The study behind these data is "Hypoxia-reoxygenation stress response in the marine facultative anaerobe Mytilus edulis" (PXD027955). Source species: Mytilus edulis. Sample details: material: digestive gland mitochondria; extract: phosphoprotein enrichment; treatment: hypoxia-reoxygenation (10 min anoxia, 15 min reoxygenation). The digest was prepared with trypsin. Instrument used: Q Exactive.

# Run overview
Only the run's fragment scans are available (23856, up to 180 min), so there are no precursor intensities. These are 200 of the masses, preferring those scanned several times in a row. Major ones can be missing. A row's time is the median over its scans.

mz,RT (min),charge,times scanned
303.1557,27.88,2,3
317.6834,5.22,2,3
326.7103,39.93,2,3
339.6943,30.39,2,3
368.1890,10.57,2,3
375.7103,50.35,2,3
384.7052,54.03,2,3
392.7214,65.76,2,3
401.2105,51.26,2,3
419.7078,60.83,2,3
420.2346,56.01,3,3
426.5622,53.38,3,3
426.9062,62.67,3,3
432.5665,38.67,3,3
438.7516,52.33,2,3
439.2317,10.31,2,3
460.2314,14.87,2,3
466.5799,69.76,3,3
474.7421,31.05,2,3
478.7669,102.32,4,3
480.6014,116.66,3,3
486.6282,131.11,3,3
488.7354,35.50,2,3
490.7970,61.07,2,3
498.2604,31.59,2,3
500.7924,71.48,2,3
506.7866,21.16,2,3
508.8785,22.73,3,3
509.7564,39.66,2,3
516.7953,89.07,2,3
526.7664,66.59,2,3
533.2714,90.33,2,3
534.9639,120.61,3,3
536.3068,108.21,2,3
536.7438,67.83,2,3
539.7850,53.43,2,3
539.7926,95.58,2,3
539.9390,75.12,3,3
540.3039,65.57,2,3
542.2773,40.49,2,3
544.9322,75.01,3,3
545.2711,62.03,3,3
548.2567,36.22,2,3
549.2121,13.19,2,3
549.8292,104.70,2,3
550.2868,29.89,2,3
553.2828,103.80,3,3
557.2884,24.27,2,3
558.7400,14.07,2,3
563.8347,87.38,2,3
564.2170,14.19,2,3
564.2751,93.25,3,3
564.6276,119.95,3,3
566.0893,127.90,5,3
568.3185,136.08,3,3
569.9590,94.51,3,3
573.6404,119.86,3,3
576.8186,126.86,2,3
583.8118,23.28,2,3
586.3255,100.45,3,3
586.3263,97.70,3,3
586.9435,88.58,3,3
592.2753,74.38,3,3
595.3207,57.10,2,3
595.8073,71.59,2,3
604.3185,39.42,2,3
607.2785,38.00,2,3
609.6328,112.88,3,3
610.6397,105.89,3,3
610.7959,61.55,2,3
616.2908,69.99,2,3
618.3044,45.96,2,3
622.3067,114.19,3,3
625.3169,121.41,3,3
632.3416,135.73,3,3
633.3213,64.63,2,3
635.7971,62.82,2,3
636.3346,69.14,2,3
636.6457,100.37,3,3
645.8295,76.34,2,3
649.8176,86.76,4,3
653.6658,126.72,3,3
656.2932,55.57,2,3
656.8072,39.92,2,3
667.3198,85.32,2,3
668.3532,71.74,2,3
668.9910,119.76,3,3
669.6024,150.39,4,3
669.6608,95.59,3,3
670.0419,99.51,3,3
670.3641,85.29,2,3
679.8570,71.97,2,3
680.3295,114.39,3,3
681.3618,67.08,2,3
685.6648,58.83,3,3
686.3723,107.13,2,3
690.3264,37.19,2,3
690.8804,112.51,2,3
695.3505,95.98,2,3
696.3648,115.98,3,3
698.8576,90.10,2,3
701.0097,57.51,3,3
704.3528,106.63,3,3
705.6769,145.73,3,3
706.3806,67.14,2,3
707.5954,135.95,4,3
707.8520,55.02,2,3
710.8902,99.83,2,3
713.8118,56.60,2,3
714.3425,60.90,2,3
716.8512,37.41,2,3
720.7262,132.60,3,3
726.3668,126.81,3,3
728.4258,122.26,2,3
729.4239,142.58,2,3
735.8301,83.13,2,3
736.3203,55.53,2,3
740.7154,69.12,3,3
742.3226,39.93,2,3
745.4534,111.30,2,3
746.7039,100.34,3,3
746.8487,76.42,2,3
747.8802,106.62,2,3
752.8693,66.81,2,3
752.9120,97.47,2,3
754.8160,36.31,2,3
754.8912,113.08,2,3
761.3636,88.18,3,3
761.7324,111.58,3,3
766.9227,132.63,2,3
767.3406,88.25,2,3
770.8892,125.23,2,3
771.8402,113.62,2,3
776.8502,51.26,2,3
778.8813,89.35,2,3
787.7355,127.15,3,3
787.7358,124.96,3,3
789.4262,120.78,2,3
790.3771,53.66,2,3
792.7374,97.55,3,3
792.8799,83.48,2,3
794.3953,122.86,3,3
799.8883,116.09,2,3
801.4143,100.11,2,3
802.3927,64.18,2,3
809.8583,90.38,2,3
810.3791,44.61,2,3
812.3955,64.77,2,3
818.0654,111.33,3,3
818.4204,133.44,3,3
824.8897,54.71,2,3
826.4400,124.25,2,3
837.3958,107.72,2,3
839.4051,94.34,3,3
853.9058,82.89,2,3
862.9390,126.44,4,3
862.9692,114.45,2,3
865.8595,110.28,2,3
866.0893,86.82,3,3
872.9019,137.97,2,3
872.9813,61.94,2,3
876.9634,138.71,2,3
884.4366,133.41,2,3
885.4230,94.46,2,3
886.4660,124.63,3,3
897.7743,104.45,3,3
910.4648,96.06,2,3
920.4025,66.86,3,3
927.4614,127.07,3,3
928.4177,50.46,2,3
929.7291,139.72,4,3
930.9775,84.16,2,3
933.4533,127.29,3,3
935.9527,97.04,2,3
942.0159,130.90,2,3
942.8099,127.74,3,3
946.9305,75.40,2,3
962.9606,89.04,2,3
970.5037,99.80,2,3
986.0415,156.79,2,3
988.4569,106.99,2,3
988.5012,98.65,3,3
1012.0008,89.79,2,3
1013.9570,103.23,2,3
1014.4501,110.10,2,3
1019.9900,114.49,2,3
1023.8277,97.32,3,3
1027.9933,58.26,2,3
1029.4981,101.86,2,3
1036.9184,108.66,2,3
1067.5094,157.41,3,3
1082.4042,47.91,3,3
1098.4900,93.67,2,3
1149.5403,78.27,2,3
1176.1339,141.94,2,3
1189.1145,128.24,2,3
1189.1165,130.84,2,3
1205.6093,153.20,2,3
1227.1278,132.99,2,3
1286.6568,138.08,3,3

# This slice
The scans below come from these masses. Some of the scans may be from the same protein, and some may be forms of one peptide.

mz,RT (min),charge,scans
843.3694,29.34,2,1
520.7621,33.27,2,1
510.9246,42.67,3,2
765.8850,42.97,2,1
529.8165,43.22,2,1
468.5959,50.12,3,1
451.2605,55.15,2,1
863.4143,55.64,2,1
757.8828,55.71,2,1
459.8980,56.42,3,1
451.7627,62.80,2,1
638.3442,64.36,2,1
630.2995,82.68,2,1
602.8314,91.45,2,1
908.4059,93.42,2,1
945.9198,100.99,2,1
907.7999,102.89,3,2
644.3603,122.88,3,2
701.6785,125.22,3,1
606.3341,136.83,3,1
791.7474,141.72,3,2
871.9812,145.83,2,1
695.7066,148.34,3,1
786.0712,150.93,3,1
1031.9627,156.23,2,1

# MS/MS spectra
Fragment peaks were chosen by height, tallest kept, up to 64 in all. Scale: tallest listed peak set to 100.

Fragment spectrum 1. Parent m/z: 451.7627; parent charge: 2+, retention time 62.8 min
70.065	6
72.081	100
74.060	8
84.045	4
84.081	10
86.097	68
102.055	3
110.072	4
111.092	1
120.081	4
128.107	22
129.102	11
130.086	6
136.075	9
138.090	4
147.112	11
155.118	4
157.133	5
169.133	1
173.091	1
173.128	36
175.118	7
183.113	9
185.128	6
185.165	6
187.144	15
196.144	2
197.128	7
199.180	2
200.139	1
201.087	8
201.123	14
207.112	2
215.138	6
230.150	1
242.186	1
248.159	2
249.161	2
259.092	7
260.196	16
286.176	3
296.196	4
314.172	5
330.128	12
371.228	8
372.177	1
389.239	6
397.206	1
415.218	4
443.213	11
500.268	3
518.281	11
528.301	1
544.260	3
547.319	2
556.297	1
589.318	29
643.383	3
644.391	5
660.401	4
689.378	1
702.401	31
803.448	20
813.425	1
Peak assignments: {"y1 +K": 147.112, "y2 +L": 260.196, "y3 +E": 389.239, "y4 +E": 518.281, "y5 +A": 589.318, "y6 +L": 702.401, "y7 +T": 803.448, "b2 +VT": 201.123, "y1-H2O": 129.102, "y1-NH3": 130.086, "y2-H2O": 242.186, "y3-H2O": 371.228, "y4-H2O": 500.268, "b2-H2O": 183.113, "b3-H2O": 296.196, "a2": 173.128, "int(LA-CO)": 157.133, "int(AE-CO)": 173.091, "int(LA)": 185.128, "int(TL-CO)": 187.144, "int(TL-H2O)": 197.128, "int(AE)": 201.087, "int(TL)": 215.138, "int(EE)": 259.092, "int(TLA)": 286.176, "int(LAE)": 314.172, "int(AEE)": 330.128, "int(EEL)": 372.177, "int(TLAE)": 415.218, "int(LAEE)": 443.213, "imm. V": 72.081, "imm. T": 74.060, "imm. E-H2O": 84.045, "imm. K-NH3": 84.081, "imm. L/I": 86.097, "imm. E": 102.055}
Call: VTLAEELK
Confidence in the match: 99%
Protein: Dynamin-like GTPase OPA1, mitochondrial (MEDL_40727, A0A8S3TBF0)

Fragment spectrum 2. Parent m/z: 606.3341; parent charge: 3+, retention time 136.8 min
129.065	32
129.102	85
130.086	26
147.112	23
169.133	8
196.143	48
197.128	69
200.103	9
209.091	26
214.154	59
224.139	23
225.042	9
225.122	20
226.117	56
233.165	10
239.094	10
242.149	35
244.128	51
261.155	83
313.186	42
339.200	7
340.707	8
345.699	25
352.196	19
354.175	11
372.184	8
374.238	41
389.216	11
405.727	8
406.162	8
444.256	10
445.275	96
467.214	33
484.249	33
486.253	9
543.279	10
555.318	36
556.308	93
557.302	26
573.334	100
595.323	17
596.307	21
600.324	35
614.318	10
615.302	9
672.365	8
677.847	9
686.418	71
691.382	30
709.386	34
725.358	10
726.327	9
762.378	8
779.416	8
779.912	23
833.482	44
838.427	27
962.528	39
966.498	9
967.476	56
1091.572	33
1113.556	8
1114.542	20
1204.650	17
Peak assignments: {"y1 +K": 147.112, "y2 +N": 261.155, "y3 +L": 374.238, "y4 +A": 445.275, "y5 +Q": 573.334, "y6 +I": 686.418, "y7 +F": 833.482, "y8 +E": 962.528, "y9 +E": 1091.572, "y10 +L": 1204.650, "b2 +QI": 242.149, "y1-H2O": 129.102, "y1-NH3": 130.086, "y2-NH3": 244.128, "y5-NH3": 556.308, "y13-H2O 2+": 779.416, "y13-NH3 2+": 779.912, "b2-H2O": 224.139, "b2-NH3": 225.122, "b3-H2O": 352.196, "b5-H2O": 595.323, "b5-NH3": 596.307, "b6-NH3": 709.386, "b7-NH3": 838.427, "b8-NH3": 967.476, "b9-H2O": 1113.556, "b9-NH3": 1114.542, "b10-NH3 2+": 614.318, "b11-H2O 2+": 677.847, "a2": 214.154, "prec-H2O 3+": 600.324, "int(QA)": 200.103, "int(IQA)": 313.186, "int(QDK)": 372.184, "int(FIQ)": 389.216, "int(EEF)": 406.162, "int(DKLE)": 486.253}
Call: QIQDKLEEFIQALNK
Confidence in the match: 99%
Protein: Dynamin-like GTPase OPA1, mitochondrial (MEDL_40727, A0A8S3TBF0)

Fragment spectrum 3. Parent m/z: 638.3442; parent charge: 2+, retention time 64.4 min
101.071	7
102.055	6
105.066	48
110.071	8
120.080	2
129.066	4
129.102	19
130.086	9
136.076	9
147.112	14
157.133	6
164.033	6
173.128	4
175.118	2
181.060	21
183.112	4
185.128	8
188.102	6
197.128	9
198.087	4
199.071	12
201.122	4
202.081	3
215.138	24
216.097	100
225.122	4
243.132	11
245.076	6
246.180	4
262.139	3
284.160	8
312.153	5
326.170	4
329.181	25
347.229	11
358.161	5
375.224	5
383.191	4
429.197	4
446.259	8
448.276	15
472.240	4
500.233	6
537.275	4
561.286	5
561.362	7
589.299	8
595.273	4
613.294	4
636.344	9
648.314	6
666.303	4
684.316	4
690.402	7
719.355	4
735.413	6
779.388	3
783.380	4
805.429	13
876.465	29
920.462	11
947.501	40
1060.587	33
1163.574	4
Peak assignments: {"y1 +K": 147.112, "y2 +V": 246.180, "y3 +T": 347.229, "y4 +T": 448.276, "y5 +L": 561.362, "y6 +E": 690.402, "y7 +D": 805.429, "y8 +A": 876.465, "y9 +A": 947.501, "y10 +L": 1060.587, "b2 +SQ": 216.097, "b3 +L": 329.181, "y1-H2O": 129.102, "y1-NH3": 130.086, "b2-H2O": 198.087, "b2-NH3": 199.071, "b3-NH3": 312.153, "b4-NH3": 383.191, "a2": 188.102, "int(LA-CO)": 157.133, "int(TV-CO)": 173.128, "int(TV-H2O)": 183.112, "int(LA)": 185.128, "int(LT-H2O)": 197.128, "int(TV)": 201.122, "int(LT)": 215.138, "int(EL-H2O)": 225.122, "int(EL)": 243.132, "int(DE)": 245.076, "int(DEL)": 358.161, "int(ADEL)": 429.197, "imm. Q": 101.071, "imm. E": 102.055}
Call: SQLAADELTTVK
Confidence in the match: 99%
Protein: Dynamin-like GTPase OPA1, mitochondrial (MEDL_40727, A0A8S3TBF0)

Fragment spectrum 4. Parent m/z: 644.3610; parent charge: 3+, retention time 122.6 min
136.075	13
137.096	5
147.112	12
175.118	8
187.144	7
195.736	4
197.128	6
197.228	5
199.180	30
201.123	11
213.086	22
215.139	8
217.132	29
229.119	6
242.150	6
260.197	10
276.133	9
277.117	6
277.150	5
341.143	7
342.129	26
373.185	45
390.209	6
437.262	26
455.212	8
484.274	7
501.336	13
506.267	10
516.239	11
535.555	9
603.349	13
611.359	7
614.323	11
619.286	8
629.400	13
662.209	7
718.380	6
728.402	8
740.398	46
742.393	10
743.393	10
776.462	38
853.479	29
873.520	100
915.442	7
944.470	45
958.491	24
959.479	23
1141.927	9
Peak assignments: {"y1 +K": 147.112, "y2 +I": 260.197, "y4 +LQ": 501.336, "y5 +Q": 629.400, "y6 +F": 776.462, "y7 +P": 873.520, "y7 2+": 437.262, "b5": 603.349, "b8 +PDE": 944.470, "int(PDE)": 342.129, "int(PFQ)": 373.185, "int(PDEL)": 455.212}
Call: FKVEVPDELPFQLQIK at M+1
Confidence in the match: 99%
Protein: VWFA domain-containing protein (MEDL_12135, A0A8S3QKY7)

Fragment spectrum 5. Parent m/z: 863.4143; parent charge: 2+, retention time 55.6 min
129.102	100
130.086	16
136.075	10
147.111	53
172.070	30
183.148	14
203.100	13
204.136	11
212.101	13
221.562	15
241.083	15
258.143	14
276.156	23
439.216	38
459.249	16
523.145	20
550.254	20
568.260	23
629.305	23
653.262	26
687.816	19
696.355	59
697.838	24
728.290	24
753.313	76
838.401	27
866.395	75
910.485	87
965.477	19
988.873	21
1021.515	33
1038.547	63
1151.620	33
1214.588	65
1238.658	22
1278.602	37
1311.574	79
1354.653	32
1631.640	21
Peak assignments: {"y1 +K": 147.111, "y2 +E": 276.156, "y3 +Y": 439.216, "y4 +E": 568.260, "y5 +K": 696.355, "y7 +TI": 910.485, "y8 +Q": 1038.547, "y9 +I": 1151.620, "y10 +S": 1238.658, "b2 +GN": 172.070, "y1-H2O": 129.102, "y1-NH3": 130.086, "y2-H2O": 258.143, "y4-H2O": 550.254, "y8-NH3": 1021.515, "imm. Y": 136.075}
Call: GNSNDSIQTIKEYEK
Confidence in the match: 99%
Protein: Dynamin-like GTPase OPA1, mitochondrial (MEDL_40727, A0A8S3TBF0)

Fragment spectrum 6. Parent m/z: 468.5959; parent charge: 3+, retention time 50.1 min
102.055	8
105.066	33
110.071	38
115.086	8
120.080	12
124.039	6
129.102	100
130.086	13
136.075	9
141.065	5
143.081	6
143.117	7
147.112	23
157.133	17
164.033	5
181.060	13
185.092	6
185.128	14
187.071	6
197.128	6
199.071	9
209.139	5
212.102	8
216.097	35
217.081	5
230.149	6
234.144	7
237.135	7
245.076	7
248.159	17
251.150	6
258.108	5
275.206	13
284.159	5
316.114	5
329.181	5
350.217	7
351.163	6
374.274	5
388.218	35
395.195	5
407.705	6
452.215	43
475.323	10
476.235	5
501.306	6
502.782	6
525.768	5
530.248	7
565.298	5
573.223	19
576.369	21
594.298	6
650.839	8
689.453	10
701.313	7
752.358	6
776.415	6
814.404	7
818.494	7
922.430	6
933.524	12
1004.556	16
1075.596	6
Compared with scan 3, this peptide measures about 128.09 Da heavier. Recurring here: that scan's b2, b3 and y1. Shifted by that mass: scan 3's y2 to 374.274 (y3 here), y3 to 475.323 (y4 here), y4 to 576.369 (y5 here), y5 to 689.453 (y6 here), y6 to 818.494 (y7 here).
Peak assignments: {"y1 +K": 147.112, "y2 +K": 275.206, "y3 +V": 374.274, "y4 +T": 475.323, "y5 +T": 576.369, "y6 +L": 689.453, "y7 +E": 818.494, "y8 +D": 933.524, "y9 +A": 1004.556, "y9 2+": 502.782, "y10 +A": 1075.596, "b2 +SQ": 216.097, "b3 +L": 329.181, "y1-H2O": 129.102, "y1-NH3": 130.086, "b2-NH3": 199.071, "int(AAD)": 258.108, "int(ADE)": 316.114, "imm. E": 102.055}
Call: SQLAADELTTVKK
Confidence in the match: 99%
Protein: Dynamin-like GTPase OPA1, mitochondrial (MEDL_40727, A0A8S3TBF0)

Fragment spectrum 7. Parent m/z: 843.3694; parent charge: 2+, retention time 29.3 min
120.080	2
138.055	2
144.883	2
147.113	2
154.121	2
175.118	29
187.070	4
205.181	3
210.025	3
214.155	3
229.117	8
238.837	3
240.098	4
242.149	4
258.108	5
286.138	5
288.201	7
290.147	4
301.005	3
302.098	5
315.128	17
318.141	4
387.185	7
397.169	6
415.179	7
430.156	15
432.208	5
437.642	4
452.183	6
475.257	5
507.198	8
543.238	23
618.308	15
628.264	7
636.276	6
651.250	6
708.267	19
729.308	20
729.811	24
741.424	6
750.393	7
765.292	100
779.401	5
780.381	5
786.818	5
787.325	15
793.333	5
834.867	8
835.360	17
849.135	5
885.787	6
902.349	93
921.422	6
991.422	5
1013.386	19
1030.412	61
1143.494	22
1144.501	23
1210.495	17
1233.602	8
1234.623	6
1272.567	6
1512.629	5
Peak assignments: nothing assigned
Call: none found

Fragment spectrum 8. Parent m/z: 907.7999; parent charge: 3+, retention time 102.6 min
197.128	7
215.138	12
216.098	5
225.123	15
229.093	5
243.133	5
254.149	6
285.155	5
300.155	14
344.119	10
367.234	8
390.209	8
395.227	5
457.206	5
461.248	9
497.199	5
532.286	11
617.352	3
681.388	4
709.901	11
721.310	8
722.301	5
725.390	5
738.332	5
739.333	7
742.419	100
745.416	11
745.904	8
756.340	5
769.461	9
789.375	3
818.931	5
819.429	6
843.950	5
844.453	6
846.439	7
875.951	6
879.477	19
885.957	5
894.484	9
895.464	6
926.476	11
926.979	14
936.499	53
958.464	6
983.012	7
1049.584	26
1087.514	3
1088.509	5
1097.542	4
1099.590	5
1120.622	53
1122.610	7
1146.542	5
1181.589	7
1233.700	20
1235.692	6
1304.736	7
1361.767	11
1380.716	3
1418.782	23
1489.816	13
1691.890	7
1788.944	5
Peak assignments: nothing assigned
Call: no reliable match

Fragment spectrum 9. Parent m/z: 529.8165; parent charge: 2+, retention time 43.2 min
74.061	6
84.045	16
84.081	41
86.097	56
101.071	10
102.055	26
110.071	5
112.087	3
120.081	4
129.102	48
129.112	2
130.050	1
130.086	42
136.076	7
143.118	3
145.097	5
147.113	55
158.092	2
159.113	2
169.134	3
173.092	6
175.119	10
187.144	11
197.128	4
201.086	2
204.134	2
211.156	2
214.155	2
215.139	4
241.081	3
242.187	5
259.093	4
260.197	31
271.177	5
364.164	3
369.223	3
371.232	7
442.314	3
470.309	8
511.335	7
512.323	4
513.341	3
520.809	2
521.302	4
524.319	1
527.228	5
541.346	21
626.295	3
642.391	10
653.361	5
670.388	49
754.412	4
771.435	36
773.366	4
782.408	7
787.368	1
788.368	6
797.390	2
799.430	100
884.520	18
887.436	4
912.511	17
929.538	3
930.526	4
Peak assignments: {"y1 +K": 147.113, "y2 +L": 260.197, "b4": 470.309, "b5 +A": 541.346, "b5 2+": 271.177, "b6 +E": 670.388, "b7 +E": 799.430, "b8 +L": 912.511, "y1-H2O": 129.102, "y1-NH3": 130.086, "y2-H2O": 242.187, "y3-H2O": 371.232, "b5-NH3": 524.319, "b6-NH3": 653.361, "b7-NH3": 782.408, "a1": 129.112, "a4": 442.314, "a6": 642.391, "a7": 771.435, "a8": 884.520, "prec-H2O 2+": 520.809, "prec-NH3 2+": 521.302, "int(AE-CO)": 173.092, "int(TL-CO)": 187.144, "int(TL-H2O)": 197.128, "int(AE)": 201.086, "int(TL)": 215.139, "int(EE-H2O)": 241.081, "int(EE)": 259.093, "imm. T": 74.061, "imm. E-H2O": 84.045, "imm. K-NH3": 84.081, "imm. L/I": 86.097, "imm. E": 102.055, "imm. R-NH3": 112.087}
Call: RVTLAEELK
Confidence in the match: 99%
Protein: Dynamin-like GTPase OPA1, mitochondrial (MEDL_40727, A0A8S3TBF0)

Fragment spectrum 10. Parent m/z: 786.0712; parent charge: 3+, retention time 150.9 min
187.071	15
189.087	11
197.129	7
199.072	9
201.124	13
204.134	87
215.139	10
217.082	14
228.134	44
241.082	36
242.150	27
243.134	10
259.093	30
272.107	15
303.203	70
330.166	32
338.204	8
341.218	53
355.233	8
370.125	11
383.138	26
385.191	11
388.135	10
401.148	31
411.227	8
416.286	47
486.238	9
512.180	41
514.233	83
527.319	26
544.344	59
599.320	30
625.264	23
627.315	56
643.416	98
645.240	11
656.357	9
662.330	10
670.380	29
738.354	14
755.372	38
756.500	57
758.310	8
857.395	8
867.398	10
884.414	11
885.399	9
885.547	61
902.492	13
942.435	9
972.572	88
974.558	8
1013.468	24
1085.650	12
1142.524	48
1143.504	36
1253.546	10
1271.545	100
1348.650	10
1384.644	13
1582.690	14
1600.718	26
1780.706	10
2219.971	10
Peak assignments: {"y2 +GK": 204.134, "y3 +V": 303.203, "y4 +L": 416.286, "y5 +Q": 544.344, "y6 +V": 643.416, "y7 +I": 756.500, "y8 +E": 885.547, "y9 +S": 972.572, "y10 +L": 1085.650, "b2 +C(+39.99)K": 272.107, "b3 +E": 401.148, "b4 +I": 514.233, "b5 +L": 627.315, "b6 +Q": 755.372, "b7 +E": 884.414, "b8 +E": 1013.468, "b10 +EE": 1271.545, "b11 +L": 1384.644, "b13 +SE": 1600.718, "b14 2+ +I": 857.395, "y5-NH3": 527.319, "b3-H2O": 383.138, "b6-NH3": 738.354, "b7-NH3": 867.398, "b10-H2O": 1253.546, "b13-H2O": 1582.690, "a4": 486.238, "a5": 599.320, "int(SE-CO)": 189.087, "int(SE-H2O)": 199.072, "int(LS)": 201.124, "int(EI-CO)": 215.139, "int(SE)": 217.082, "int(VQ)": 228.134, "int(EE-H2O)": 241.082, "int(LQ)": 242.150, "int(EI)": 243.134, "int(EE)": 259.093, "int(ELS)": 330.166, "int(IVQ)": 341.218, "int(ILQ)": 355.233, "int(EEE-H2O)": 370.125, "int(EEE)": 388.135}
Call: C(+39.99)KEILQEEEELSEIVQLVGK
Confidence in the match: 75%
Protein: H(+)-transporting two-sector ATPase (MEDL_28798, A0A8S3S9G9), if the peptide is right

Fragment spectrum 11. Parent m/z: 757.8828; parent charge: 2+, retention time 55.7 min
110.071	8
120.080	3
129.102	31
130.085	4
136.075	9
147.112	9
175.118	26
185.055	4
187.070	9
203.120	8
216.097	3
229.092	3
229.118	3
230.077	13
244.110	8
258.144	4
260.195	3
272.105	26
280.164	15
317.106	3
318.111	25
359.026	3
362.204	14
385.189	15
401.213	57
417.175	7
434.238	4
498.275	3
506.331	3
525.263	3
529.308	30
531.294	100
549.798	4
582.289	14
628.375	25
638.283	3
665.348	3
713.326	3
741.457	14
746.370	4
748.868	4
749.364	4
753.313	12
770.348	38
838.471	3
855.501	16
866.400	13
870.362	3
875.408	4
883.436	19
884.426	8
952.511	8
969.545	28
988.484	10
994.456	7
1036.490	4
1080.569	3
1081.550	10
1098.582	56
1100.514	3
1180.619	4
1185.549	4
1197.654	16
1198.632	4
Peak assignments: {"y1 +R": 175.118, "y3 +PE": 401.213, "y4 +K": 529.308, "y5 +V": 628.375, "y6 +L": 741.457, "y7 +N": 855.501, "y8 +N": 969.545, "y9 +E": 1098.582, "y9 2+": 549.798, "y10 +V": 1197.654, "b2 +AD": 187.070, "b3 +M": 318.111, "b4 +V": 417.175, "y7-NH3": 838.471, "y8-NH3": 952.511, "y9-H2O": 1080.569, "y9-NH3": 1081.550, "y10-NH3": 1180.619, "b8-NH3": 870.362, "prec-NH3 2+": 749.364, "int(NN)": 229.092, "int(VE)": 229.118}
Call: ADMVENNLVKPER
Confidence in the match: 99%
Protein: Dynamin-like GTPase OPA1, mitochondrial (MEDL_40727, A0A8S3TBF0)

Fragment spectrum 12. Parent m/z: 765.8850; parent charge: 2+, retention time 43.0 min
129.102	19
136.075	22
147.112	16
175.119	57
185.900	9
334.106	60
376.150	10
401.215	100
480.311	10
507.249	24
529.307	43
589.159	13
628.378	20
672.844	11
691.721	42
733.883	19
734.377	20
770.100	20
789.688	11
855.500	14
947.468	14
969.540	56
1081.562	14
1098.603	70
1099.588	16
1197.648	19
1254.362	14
Against scan 11, this peptide measures about 16.00 Da heavier. The peaks in common include that scan's y1, y3, y4, y5, y7, y8, y9 and y10. Moved by the same mass: that scan's b3 to 334.106.
Peak assignments: {"y1 +R": 175.119, "y3 +PE": 401.215, "y4 +K": 529.307, "y5 +V": 628.378, "y7 +NL": 855.500, "y8 +N": 969.540, "y9 +E": 1098.603, "y10 +V": 1197.648, "y11 2+ +M(+15.99)": 672.844, "b3 +ADM(+15.99)": 334.106, "y9-NH3": 1081.562, "prec-CH4SO 2+": 733.883, "int(M(+15.99)VE)": 376.150}
Call: ADM(+15.99)VENNLVKPER
Confidence in the match: 99%
Protein: Dynamin-like GTPase OPA1, mitochondrial (MEDL_40727, A0A8S3TBF0)

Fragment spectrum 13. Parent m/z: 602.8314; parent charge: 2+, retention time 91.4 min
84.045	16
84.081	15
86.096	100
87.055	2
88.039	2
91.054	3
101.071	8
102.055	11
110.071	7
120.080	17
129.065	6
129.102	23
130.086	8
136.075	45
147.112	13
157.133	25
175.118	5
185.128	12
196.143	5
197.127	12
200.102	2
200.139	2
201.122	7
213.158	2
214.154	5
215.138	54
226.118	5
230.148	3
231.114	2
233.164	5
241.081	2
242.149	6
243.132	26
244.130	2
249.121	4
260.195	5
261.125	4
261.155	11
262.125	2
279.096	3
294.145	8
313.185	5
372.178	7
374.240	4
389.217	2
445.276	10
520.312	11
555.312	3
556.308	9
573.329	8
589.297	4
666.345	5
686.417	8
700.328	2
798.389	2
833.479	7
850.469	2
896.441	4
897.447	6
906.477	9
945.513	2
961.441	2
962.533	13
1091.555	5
Against scan 2, the neutral mass is about 612.33 Da lighter. Recurring here: scan 2's y2, y3, y4, y5, y6, y7, y8 and y9.
Peak assignments: {"y1 +K": 147.112, "y2 +N": 261.155, "y3 +L": 374.240, "y4 +A": 445.276, "y5 +Q": 573.329, "y6 +I": 686.417, "y7 +F": 833.479, "y8 +E": 962.533, "y9 +E": 1091.555, "b2 +LE": 243.132, "b3 +E": 372.178, "y1-H2O": 129.102, "y1-NH3": 130.086, "y2-NH3": 244.130, "y5-NH3": 556.308, "y8-NH3": 945.513, "a2": 215.138, "int(AL-CO)": 157.133, "int(AL)": 185.128, "int(QA)": 200.102, "int(IQ-CO)": 214.154, "int(IQ)": 242.149, "int(IQA)": 313.185, "int(FIQ)": 389.217, "imm. E-H2O": 84.045, "imm. K-NH3": 84.081, "imm. L/I": 86.096, "imm. N": 87.055, "imm. Q": 101.071, "imm. E": 102.055, "imm. F": 120.080}
Call: LEEFIQALNK
Confidence in the match: 99%
Protein: Dynamin-like GTPase OPA1, mitochondrial (MEDL_40727, A0A8S3TBF0)

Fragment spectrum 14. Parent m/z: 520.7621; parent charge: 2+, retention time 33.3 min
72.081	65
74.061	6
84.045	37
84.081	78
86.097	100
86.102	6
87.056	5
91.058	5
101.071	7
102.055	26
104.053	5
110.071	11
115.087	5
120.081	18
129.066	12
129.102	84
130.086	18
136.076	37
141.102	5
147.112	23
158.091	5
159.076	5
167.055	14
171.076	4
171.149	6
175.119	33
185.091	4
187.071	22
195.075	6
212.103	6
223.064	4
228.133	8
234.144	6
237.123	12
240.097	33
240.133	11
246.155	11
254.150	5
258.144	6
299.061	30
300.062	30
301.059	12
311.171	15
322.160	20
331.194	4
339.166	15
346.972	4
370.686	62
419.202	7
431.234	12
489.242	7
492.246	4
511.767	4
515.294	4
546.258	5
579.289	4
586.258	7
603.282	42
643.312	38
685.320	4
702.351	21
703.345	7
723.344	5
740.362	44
Peak assignments: {"y1 +R": 175.119, "y2 +A": 246.155, "y4 +NE": 489.242, "y5 +N": 603.282, "y6 +V": 702.351, "b2 +(-17.03)-QQ": 240.097, "b3 +V": 339.166, "y1-NH3": 158.091, "y5-NH3": 586.258, "y6-NH3": 685.320, "a1": 84.045, "a2": 212.103, "a3": 311.171, "imm. V": 72.081, "imm. N": 87.056, "imm. Q": 101.071, "imm. E": 102.055}
Call: (-17.03)-QQVVNNEAR
Confidence in the match: 99%
Protein: Dynamin-like GTPase OPA1, mitochondrial (MEDL_40727, A0A8S3TBF0)

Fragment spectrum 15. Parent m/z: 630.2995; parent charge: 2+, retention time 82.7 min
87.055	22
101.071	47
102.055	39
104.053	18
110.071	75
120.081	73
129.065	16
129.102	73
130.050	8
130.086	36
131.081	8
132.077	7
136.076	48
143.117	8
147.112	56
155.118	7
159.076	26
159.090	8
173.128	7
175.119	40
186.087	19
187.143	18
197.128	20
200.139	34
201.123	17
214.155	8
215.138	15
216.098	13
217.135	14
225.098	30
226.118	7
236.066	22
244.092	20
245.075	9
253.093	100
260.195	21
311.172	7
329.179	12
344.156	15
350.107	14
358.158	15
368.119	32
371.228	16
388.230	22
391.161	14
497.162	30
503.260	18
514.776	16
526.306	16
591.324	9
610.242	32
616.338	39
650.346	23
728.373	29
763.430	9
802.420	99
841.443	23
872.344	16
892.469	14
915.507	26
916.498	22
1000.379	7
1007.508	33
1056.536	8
Peak assignments: {"y1 +K": 147.112, "y2 +L": 260.195, "y5 +FDQ": 650.346, "y6 +I": 763.430, "y7 +E": 892.469, "y8 +D": 1007.508, "b2 +DH": 253.093, "b3 +D": 368.119, "b4 +E": 497.162, "b5 +I": 610.242, "b7 +FD": 872.344, "y1-H2O": 129.102, "y1-NH3": 130.086, "y3-NH3": 371.228, "b3-H2O": 350.107, "a2": 225.098, "int(DEI)": 358.158, "int(FDQ)": 391.161, "imm. Q": 101.071, "imm. E": 102.055, "imm. H": 110.071, "imm. F": 120.081}
Call: DHDEIFDQLK
Confidence in the match: 99%
Protein: Dynamin-like GTPase OPA1, mitochondrial (MEDL_40727, A0A8S3TBF0)

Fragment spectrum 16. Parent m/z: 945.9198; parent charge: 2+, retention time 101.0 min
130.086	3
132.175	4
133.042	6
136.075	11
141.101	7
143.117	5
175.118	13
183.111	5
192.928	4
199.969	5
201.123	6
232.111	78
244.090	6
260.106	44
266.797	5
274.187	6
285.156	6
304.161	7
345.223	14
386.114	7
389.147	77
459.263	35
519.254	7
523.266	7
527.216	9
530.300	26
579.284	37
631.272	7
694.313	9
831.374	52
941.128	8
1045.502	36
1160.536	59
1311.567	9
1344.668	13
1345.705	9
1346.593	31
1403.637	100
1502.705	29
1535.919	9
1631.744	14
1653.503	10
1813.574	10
Peak assignments: {"y1 +R": 175.118, "y4 +EFQ": 579.284, "y5 +D": 694.313, "y6 +H": 831.374, "y8 +TL": 1045.502, "y8 2+": 523.266, "y9 +D": 1160.536, "y10 +W": 1346.593, "y11 +G": 1403.637, "y12 +V": 1502.705, "y13 +E": 1631.744, "b2 +C(+57.02)V": 260.106, "b3 +E": 389.147, "a1": 133.042, "a2": 232.111}
Call: C(+57.02)VEVGWDTLHDEFQR
Confidence in the match: 90%
Protein: Dynamin-like GTPase OPA1, mitochondrial (MEDL_40727, A0A8S3TBF0)

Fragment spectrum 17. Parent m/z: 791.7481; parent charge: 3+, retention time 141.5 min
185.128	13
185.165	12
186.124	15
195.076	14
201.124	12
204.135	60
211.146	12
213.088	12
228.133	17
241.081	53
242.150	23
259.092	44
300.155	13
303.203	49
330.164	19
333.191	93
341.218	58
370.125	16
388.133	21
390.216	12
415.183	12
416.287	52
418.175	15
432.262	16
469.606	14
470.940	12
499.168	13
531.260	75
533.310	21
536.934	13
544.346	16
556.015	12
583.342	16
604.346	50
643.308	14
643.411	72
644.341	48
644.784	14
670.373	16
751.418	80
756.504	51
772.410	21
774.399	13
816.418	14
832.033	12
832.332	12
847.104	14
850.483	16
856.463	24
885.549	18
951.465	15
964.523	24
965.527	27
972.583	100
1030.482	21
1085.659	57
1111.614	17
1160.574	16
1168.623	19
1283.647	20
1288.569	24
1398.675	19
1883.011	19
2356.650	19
Peak assignments: {"y2 +GK": 204.135, "y3 +V": 303.203, "y4 +L": 416.287, "y5 +Q": 544.346, "y6 +V": 643.411, "y7 +I": 756.504, "y8 +E": 885.549, "y9 +S": 972.583, "y10 +L": 1085.659, "b3 +C(+57.02)KE": 418.175, "b4 +I": 531.260, "b5 +L": 644.341, "b6 +Q": 772.410, "b8 +EE": 1030.482, "b10 +EE": 1288.569, "b10 2+": 644.784, "y2-H2O": 186.124, "int(ELS)": 330.164, "int(IVQ)": 341.218, "int(EEE-H2O)": 370.125, "int(EEE)": 388.133}
Call: C(+57.02)KEILQEEEELSEIVQLVGK
Confidence in the match: 99%
Protein: H(+)-transporting two-sector ATPase (MEDL_28798, A0A8S3S9G9)

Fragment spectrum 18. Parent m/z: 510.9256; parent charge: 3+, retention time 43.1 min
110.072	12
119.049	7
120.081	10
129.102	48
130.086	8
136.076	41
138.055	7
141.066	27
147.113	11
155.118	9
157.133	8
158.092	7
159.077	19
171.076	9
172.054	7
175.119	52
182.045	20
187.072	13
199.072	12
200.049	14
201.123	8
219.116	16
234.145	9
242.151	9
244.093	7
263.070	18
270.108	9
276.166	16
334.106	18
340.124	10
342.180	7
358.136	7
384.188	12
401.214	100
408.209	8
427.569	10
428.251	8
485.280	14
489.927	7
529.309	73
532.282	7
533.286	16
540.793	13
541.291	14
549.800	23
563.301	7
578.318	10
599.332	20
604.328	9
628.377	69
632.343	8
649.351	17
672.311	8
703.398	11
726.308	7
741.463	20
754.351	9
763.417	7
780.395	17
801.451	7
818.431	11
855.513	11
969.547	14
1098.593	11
Same neutral mass as scan 12, at another charge and at about the same time. Recurring here: that scan's b3, y1, y3, y4, y5, y7, y8 and y9.
Peak assignments: {"y1 +R": 175.119, "y3 +PE": 401.214, "y4 +K": 529.309, "y5 +V": 628.377, "y6 +L": 741.463, "y7 +N": 855.513, "y7 2+": 428.251, "y8 +N": 969.547, "y8 2+": 485.280, "y9 +E": 1098.593, "y9 2+": 549.800, "y10 2+ +V": 599.332, "b2 +AD": 187.072, "b3 +M(+15.99)": 334.106, "y1-NH3": 158.092, "y3-NH3": 384.188, "y9-H2O 2+": 540.793, "y9-NH3 2+": 541.291, "b3-CH4SO": 270.108, "b7-CH4SO": 726.308, "a2": 159.077, "int(EN)": 244.093, "int(DM(+15.99))": 263.070, "int(ENN-H2O)": 340.124, "int(NNL)": 342.180, "int(ENN)": 358.136}
Call: ADM(+15.99)VENNLVKPER
Confidence in the match: 99%
Protein: Dynamin-like GTPase OPA1, mitochondrial (MEDL_40727, A0A8S3TBF0)

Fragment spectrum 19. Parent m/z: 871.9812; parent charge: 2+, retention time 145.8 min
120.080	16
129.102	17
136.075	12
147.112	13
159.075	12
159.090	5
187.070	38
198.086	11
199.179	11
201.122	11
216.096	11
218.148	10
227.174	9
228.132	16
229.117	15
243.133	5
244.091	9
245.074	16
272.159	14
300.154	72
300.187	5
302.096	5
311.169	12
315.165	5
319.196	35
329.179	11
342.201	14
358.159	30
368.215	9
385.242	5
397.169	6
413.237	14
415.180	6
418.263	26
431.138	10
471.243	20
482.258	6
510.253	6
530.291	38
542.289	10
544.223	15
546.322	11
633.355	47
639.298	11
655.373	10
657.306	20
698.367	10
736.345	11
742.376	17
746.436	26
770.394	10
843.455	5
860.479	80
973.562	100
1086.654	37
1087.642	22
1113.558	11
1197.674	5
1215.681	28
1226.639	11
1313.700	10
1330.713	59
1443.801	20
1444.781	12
Peak assignments: {"y1 +K": 147.112, "y2 +A": 218.148, "y3 +T": 319.196, "y4 +V": 418.263, "y5 +Q": 546.322, "y6 +S": 633.355, "y7 +L": 746.436, "y8 +N": 860.479, "y9 +I": 973.562, "y10 +I": 1086.654, "y11 +E": 1215.681, "y12 +D": 1330.713, "y13 +L": 1443.801, "b2 +GE": 187.070, "b3 +I": 300.154, "b4 +L": 413.237, "b6 +DE": 657.306, "b7 +I": 770.394, "y1-H2O": 129.102, "y2-NH3": 201.122, "y11-H2O": 1197.674, "b5-H2O": 510.253, "b6-H2O": 639.298, "a2": 159.075, "a3": 272.159, "a4": 385.242, "int(SQ-H2O)": 198.086, "int(IL-CO)": 199.179, "int(SQ)": 216.096, "int(IL)": 227.174, "int(IN)": 228.132, "int(LD)": 229.117, "int(EI)": 243.133, "int(DE)": 245.074, "int(LSQ-H2O)": 311.169, "int(NLS)": 315.165, "int(LSQ)": 329.179, "int(ILD)": 342.201, "int(LDE)": 358.159, "int(EILD)": 471.243}
Call: GEILDEIINLSQVTAK
Confidence in the match: 99%
Protein: Dynamin-like GTPase OPA1, mitochondrial (MEDL_40727, A0A8S3TBF0)

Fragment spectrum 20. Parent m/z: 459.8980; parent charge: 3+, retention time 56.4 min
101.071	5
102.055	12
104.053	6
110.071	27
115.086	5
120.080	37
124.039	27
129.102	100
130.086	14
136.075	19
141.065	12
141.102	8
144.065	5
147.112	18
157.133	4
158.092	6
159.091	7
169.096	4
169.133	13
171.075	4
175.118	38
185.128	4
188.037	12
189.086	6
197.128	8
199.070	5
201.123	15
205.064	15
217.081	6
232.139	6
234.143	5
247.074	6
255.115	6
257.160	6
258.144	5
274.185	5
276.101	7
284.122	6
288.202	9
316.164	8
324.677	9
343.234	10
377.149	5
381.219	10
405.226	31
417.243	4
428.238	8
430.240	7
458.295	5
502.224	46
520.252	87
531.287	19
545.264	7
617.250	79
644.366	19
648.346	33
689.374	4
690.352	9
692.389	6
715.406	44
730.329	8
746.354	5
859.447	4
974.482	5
Peak assignments: {"y1 +R": 175.118, "y2 +V": 274.185, "y3 +M": 405.226, "y4 +D": 520.252, "y5 +K": 648.346, "y5 2+": 324.677, "y6 2+ +I": 381.219, "b2 +DT": 217.081, "b4 +RE": 502.224, "b5 +D": 617.250, "b6 +I": 730.329, "y1-NH3": 158.092, "y2-NH3": 257.160, "y5-NH3 2+": 316.164, "b2-H2O": 199.070, "a2": 189.086, "int(DM)": 247.074, "imm. E": 102.055, "imm. M": 104.053}
Call: DTREDIKDMVR
Confidence in the match: 99%
Protein: Dynamin-like GTPase OPA1, mitochondrial (MEDL_40727, A0A8S3TBF0)

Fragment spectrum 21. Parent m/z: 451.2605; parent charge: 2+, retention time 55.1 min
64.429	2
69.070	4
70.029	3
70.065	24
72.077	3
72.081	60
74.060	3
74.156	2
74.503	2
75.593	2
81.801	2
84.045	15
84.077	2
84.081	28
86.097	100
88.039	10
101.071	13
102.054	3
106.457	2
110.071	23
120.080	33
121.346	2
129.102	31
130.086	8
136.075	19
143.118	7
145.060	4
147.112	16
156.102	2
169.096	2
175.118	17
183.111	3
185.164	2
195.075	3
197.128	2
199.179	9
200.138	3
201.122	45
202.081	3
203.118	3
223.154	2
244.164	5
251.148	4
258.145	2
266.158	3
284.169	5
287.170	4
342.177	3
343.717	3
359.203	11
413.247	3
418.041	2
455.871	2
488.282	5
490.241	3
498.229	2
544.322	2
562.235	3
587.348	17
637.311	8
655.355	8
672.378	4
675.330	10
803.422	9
Peak assignments: nothing assigned
Call: not identified

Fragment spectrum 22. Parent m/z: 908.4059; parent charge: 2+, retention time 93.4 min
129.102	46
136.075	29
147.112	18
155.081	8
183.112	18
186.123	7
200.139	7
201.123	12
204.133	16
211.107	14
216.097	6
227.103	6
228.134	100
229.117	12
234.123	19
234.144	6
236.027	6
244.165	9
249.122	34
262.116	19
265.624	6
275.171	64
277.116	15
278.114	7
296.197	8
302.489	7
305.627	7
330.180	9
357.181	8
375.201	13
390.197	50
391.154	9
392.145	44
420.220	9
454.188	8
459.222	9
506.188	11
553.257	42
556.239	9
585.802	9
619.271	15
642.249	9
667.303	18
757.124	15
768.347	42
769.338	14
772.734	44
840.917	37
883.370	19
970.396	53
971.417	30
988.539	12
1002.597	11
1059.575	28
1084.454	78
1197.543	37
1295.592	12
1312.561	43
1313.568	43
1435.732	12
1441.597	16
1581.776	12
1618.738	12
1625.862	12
Peak assignments: {"y1 +K": 147.112, "y2 +G": 204.133, "y3 +A": 275.171, "y4 +D": 390.197, "y5 +Y": 553.257, "y6 +N": 667.303, "y7 +T": 768.347, "y8 +D": 883.370, "y9 +S": 970.396, "y10 +N": 1084.454, "y11 +L": 1197.543, "y12 +D": 1312.561, "y13 +E": 1441.597, "b2 +IN": 228.134, "b3 +F": 375.201, "b5 +ED": 619.271, "y1-H2O": 129.102, "y2-H2O": 186.123, "b2-NH3": 211.107, "a2": 200.139, "int(DL-CO)": 201.123, "int(TN)": 216.097, "int(DL)": 229.117, "int(NF-CO)": 234.123, "int(FE-CO)": 249.122, "int(NF)": 262.116, "int(FE)": 277.116, "int(NY)": 278.114, "int(FED)": 392.145, "int(NFED)": 506.188, "imm. Y": 136.075, "y12 isotope": 1313.568}
Call: INFEDLNSDTNYDAGK
Confidence in the match: 99%
Protein: RDH13 (MEDL_62962, A0A8S3UZ56)

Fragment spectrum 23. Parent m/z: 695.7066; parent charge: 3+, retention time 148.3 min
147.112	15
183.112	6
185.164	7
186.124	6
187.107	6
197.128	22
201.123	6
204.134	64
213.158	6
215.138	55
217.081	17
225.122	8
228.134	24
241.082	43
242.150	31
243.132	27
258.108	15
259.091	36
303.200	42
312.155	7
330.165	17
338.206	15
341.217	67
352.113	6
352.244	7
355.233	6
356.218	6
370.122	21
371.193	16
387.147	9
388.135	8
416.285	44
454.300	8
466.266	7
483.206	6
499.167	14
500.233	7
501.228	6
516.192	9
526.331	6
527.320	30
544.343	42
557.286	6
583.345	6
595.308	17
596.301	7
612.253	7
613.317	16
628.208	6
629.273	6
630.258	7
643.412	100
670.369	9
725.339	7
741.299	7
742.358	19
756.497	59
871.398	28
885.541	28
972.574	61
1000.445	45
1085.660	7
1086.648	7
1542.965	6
Compared with scan 17, the neutral mass is about 288.12 Da lighter. Recurring here: that scan's y3, y4, y5, y6, y7, y8, y9 and y10. Moved by the same mass: that scan's b4 to 243.132 (b2 here), b5 to 356.218 (b3 here), b8 to 742.358 (b6 here), b10 to 1000.445 (b8 here).
Peak assignments: {"y1 +K": 147.112, "y2 +G": 204.134, "y3 +V": 303.200, "y4 +L": 416.285, "y5 +Q": 544.343, "y6 +V": 643.412, "y7 +I": 756.497, "y8 +E": 885.541, "y9 +S": 972.574, "y10 +L": 1085.660, "b2 +EI": 243.132, "b3 +L": 356.218, "b5 +QE": 613.317, "b6 +E": 742.358, "b7 +E": 871.398, "b8 +E": 1000.445, "y2-H2O": 186.124, "y2-NH3": 187.107, "y5-NH3": 527.320, "b2-H2O": 225.122, "b3-H2O": 338.206, "b4-H2O": 466.266, "b5-H2O": 595.308, "b6-NH3": 725.339, "a2": 215.138, "int(LS-H2O)": 183.112, "int(IV-CO)": 185.164, "int(LS)": 201.123, "int(IV)": 213.158, "int(SE)": 217.081, "int(VQ)": 228.134, "int(EE-H2O)": 241.082, "int(LQ)": 242.150, "int(QE)": 258.108, "int(EE)": 259.091, "int(ELS-H2O)": 312.155, "int(ELS)": 330.165, "int(IVQ)": 341.217, "int(ILQ)": 355.233, "int(EEE-H2O)": 370.122, "int(LQE)": 371.193, "int(QEE)": 387.147, "int(EEE)": 388.135, "int(IVQL)": 454.300, "int(LQEE)": 500.233, "int(QEEE)": 516.192}
Call: EILQEEEELSEIVQLVGK
Confidence in the match: 99%
Protein: H(+)-transporting two-sector ATPase (MEDL_28798, A0A8S3S9G9)

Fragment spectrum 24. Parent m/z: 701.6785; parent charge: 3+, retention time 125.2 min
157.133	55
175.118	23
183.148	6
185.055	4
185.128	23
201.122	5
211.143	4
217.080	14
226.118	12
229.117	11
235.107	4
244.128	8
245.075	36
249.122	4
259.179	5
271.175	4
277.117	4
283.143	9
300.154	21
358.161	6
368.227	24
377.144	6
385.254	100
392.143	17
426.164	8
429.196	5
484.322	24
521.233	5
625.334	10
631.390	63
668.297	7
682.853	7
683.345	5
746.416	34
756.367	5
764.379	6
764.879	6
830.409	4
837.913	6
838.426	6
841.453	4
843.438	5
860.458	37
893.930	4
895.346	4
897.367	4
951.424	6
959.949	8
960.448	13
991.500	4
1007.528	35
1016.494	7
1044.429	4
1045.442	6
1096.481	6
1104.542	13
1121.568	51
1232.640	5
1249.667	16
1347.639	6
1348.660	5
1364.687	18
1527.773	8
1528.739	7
Peak assignments: {"y1 +R": 175.118, "y3 +PL": 385.254, "y4 +V": 484.322, "y5 +F": 631.390, "y6 +D": 746.416, "y7 +N": 860.458, "y8 +F": 1007.528, "y9 +N": 1121.568, "y10 +K": 1249.667, "y10 2+": 625.334, "y11 +D": 1364.687, "y11 2+": 682.853, "y12 2+ +Y": 764.379, "y13 2+ +F": 837.913, "y15 2+ +DE": 959.949, "y16 2+ +L": 1016.494, "b2 +AL": 185.128, "b3 +D": 300.154, "b4 +E": 429.196, "b9": 1096.481, "y2-NH3": 271.175, "y3-NH3": 368.227, "y7-NH3": 843.438, "y9-NH3": 1104.542, "y10-NH3": 1232.640, "a2": 157.133, "int(PL-CO)": 183.148, "int(LD-CO)": 201.122, "int(PL)": 211.143, "int(DE-CO)": 217.080, "int(LD)": 229.117, "int(DK)": 244.128, "int(DE)": 245.075, "int(EF-CO)": 249.122, "int(EF)": 277.117, "int(LDE)": 358.161, "int(FND)": 377.144, "int(DEF)": 392.143, "int(FYD)": 426.164, "int(YDKN)": 521.233, "y12 2+ isotope": 764.879, "y15 2+ isotope": 960.448}
Call: ALDEFYDKNFNDFVPLR
Confidence in the match: 99%
Protein: H(+)-transporting two-sector ATPase (MEDL_28798, A0A8S3S9G9)

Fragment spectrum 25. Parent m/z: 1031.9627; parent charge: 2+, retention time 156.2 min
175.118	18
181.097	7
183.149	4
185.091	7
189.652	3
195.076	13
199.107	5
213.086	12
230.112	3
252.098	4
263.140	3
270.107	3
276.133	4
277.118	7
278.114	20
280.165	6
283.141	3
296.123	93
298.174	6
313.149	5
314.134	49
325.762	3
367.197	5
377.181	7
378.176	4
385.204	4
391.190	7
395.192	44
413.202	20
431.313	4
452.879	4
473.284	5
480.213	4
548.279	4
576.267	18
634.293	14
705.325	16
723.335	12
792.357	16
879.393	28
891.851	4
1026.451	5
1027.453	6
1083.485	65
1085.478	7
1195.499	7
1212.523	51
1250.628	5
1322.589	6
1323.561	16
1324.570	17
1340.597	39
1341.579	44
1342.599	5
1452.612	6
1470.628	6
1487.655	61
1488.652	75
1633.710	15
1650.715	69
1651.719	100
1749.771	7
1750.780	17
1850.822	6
Peak assignments: nothing assigned
Call: no peptide assigned

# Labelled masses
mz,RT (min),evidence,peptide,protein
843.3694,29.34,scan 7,unknown,-
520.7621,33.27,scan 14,(-17.03)-QQVVNNEAR,"Dynamin-like GTPase OPA1, mitochondrial (A0A8S3TBF0)"
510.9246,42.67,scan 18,ADM(+15.99)VENNLVKPER,"Dynamin-like GTPase OPA1, mitochondrial (A0A8S3TBF0)"
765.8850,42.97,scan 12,ADM(+15.99)VENNLVKPER,"Dynamin-like GTPase OPA1, mitochondrial (A0A8S3TBF0)"
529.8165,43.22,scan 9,RVTLAEELK,"Dynamin-like GTPase OPA1, mitochondrial (A0A8S3TBF0)"
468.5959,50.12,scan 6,SQLAADELTTVKK,"Dynamin-like GTPase OPA1, mitochondrial (A0A8S3TBF0)"
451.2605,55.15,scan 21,unknown,-
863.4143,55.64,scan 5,GNSNDSIQTIKEYEK,"Dynamin-like GTPase OPA1, mitochondrial (A0A8S3TBF0)"
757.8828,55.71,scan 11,ADMVENNLVKPER,"Dynamin-like GTPase OPA1, mitochondrial (A0A8S3TBF0)"
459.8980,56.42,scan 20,DTREDIKDMVR,"Dynamin-like GTPase OPA1, mitochondrial (A0A8S3TBF0)"
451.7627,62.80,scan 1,VTLAEELK,"Dynamin-like GTPase OPA1, mitochondrial (A0A8S3TBF0)"
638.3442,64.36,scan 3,SQLAADELTTVK,"Dynamin-like GTPase OPA1, mitochondrial (A0A8S3TBF0)"
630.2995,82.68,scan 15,DHDEIFDQLK,"Dynamin-like GTPase OPA1, mitochondrial (A0A8S3TBF0)"
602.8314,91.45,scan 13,LEEFIQALNK,"Dynamin-like GTPase OPA1, mitochondrial (A0A8S3TBF0)"
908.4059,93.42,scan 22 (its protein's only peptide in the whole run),INFEDLNSDTNYDAGK,RDH13 (A0A8S3UZ56) (rests on one peptide)
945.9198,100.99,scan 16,C(+57.02)VEVGWDTLHDEFQR,"Dynamin-like GTPase OPA1, mitochondrial (A0A8S3TBF0)"
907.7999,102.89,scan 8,unknown,-
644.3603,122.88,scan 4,FKVEVPDELPFQLQIK at M+1,VWFA domain-containing protein (A0A8S3QKY7)
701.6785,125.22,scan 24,ALDEFYDKNFNDFVPLR,H(+)-transporting two-sector ATPase (A0A8S3S9G9)
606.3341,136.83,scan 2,QIQDKLEEFIQALNK,"Dynamin-like GTPase OPA1, mitochondrial (A0A8S3TBF0)"
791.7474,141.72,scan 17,C(+57.02)KEILQEEEELSEIVQLVGK,H(+)-transporting two-sector ATPase (A0A8S3S9G9)
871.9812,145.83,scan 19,GEILDEIINLSQVTAK,"Dynamin-like GTPase OPA1, mitochondrial (A0A8S3TBF0)"
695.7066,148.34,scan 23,EILQEEEELSEIVQLVGK,H(+)-transporting two-sector ATPase (A0A8S3S9G9)
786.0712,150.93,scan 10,C(+39.99)KEILQEEEELSEIVQLVGK (uncertain),"H(+)-transporting two-sector ATPase (A0A8S3S9G9), if the peptide is right"
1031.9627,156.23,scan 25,unknown,-

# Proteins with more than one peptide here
- Scans 1, 2, 3, 5, 6, 9, 11, 12, 13, 14, 15, 16, 18, 19 and 20: 13 peptides of Dynamin-like GTPase OPA1, mitochondrial (MEDL_40727, A0A8S3TBF0). These scans cover residues 165-175, 221-233, 258-272, 351-366, 421-435, 445-454, 560-572, 649-657, 685-693 and 697-711 of its 713 residues.
- Scans 17, 23 and 24: 3 peptides of H(+)-transporting two-sector ATPase (MEDL_28798, A0A8S3S9G9). These scans cover residues 398-414 and 417-436 of its 466 residues. Scan 10 may belong here too.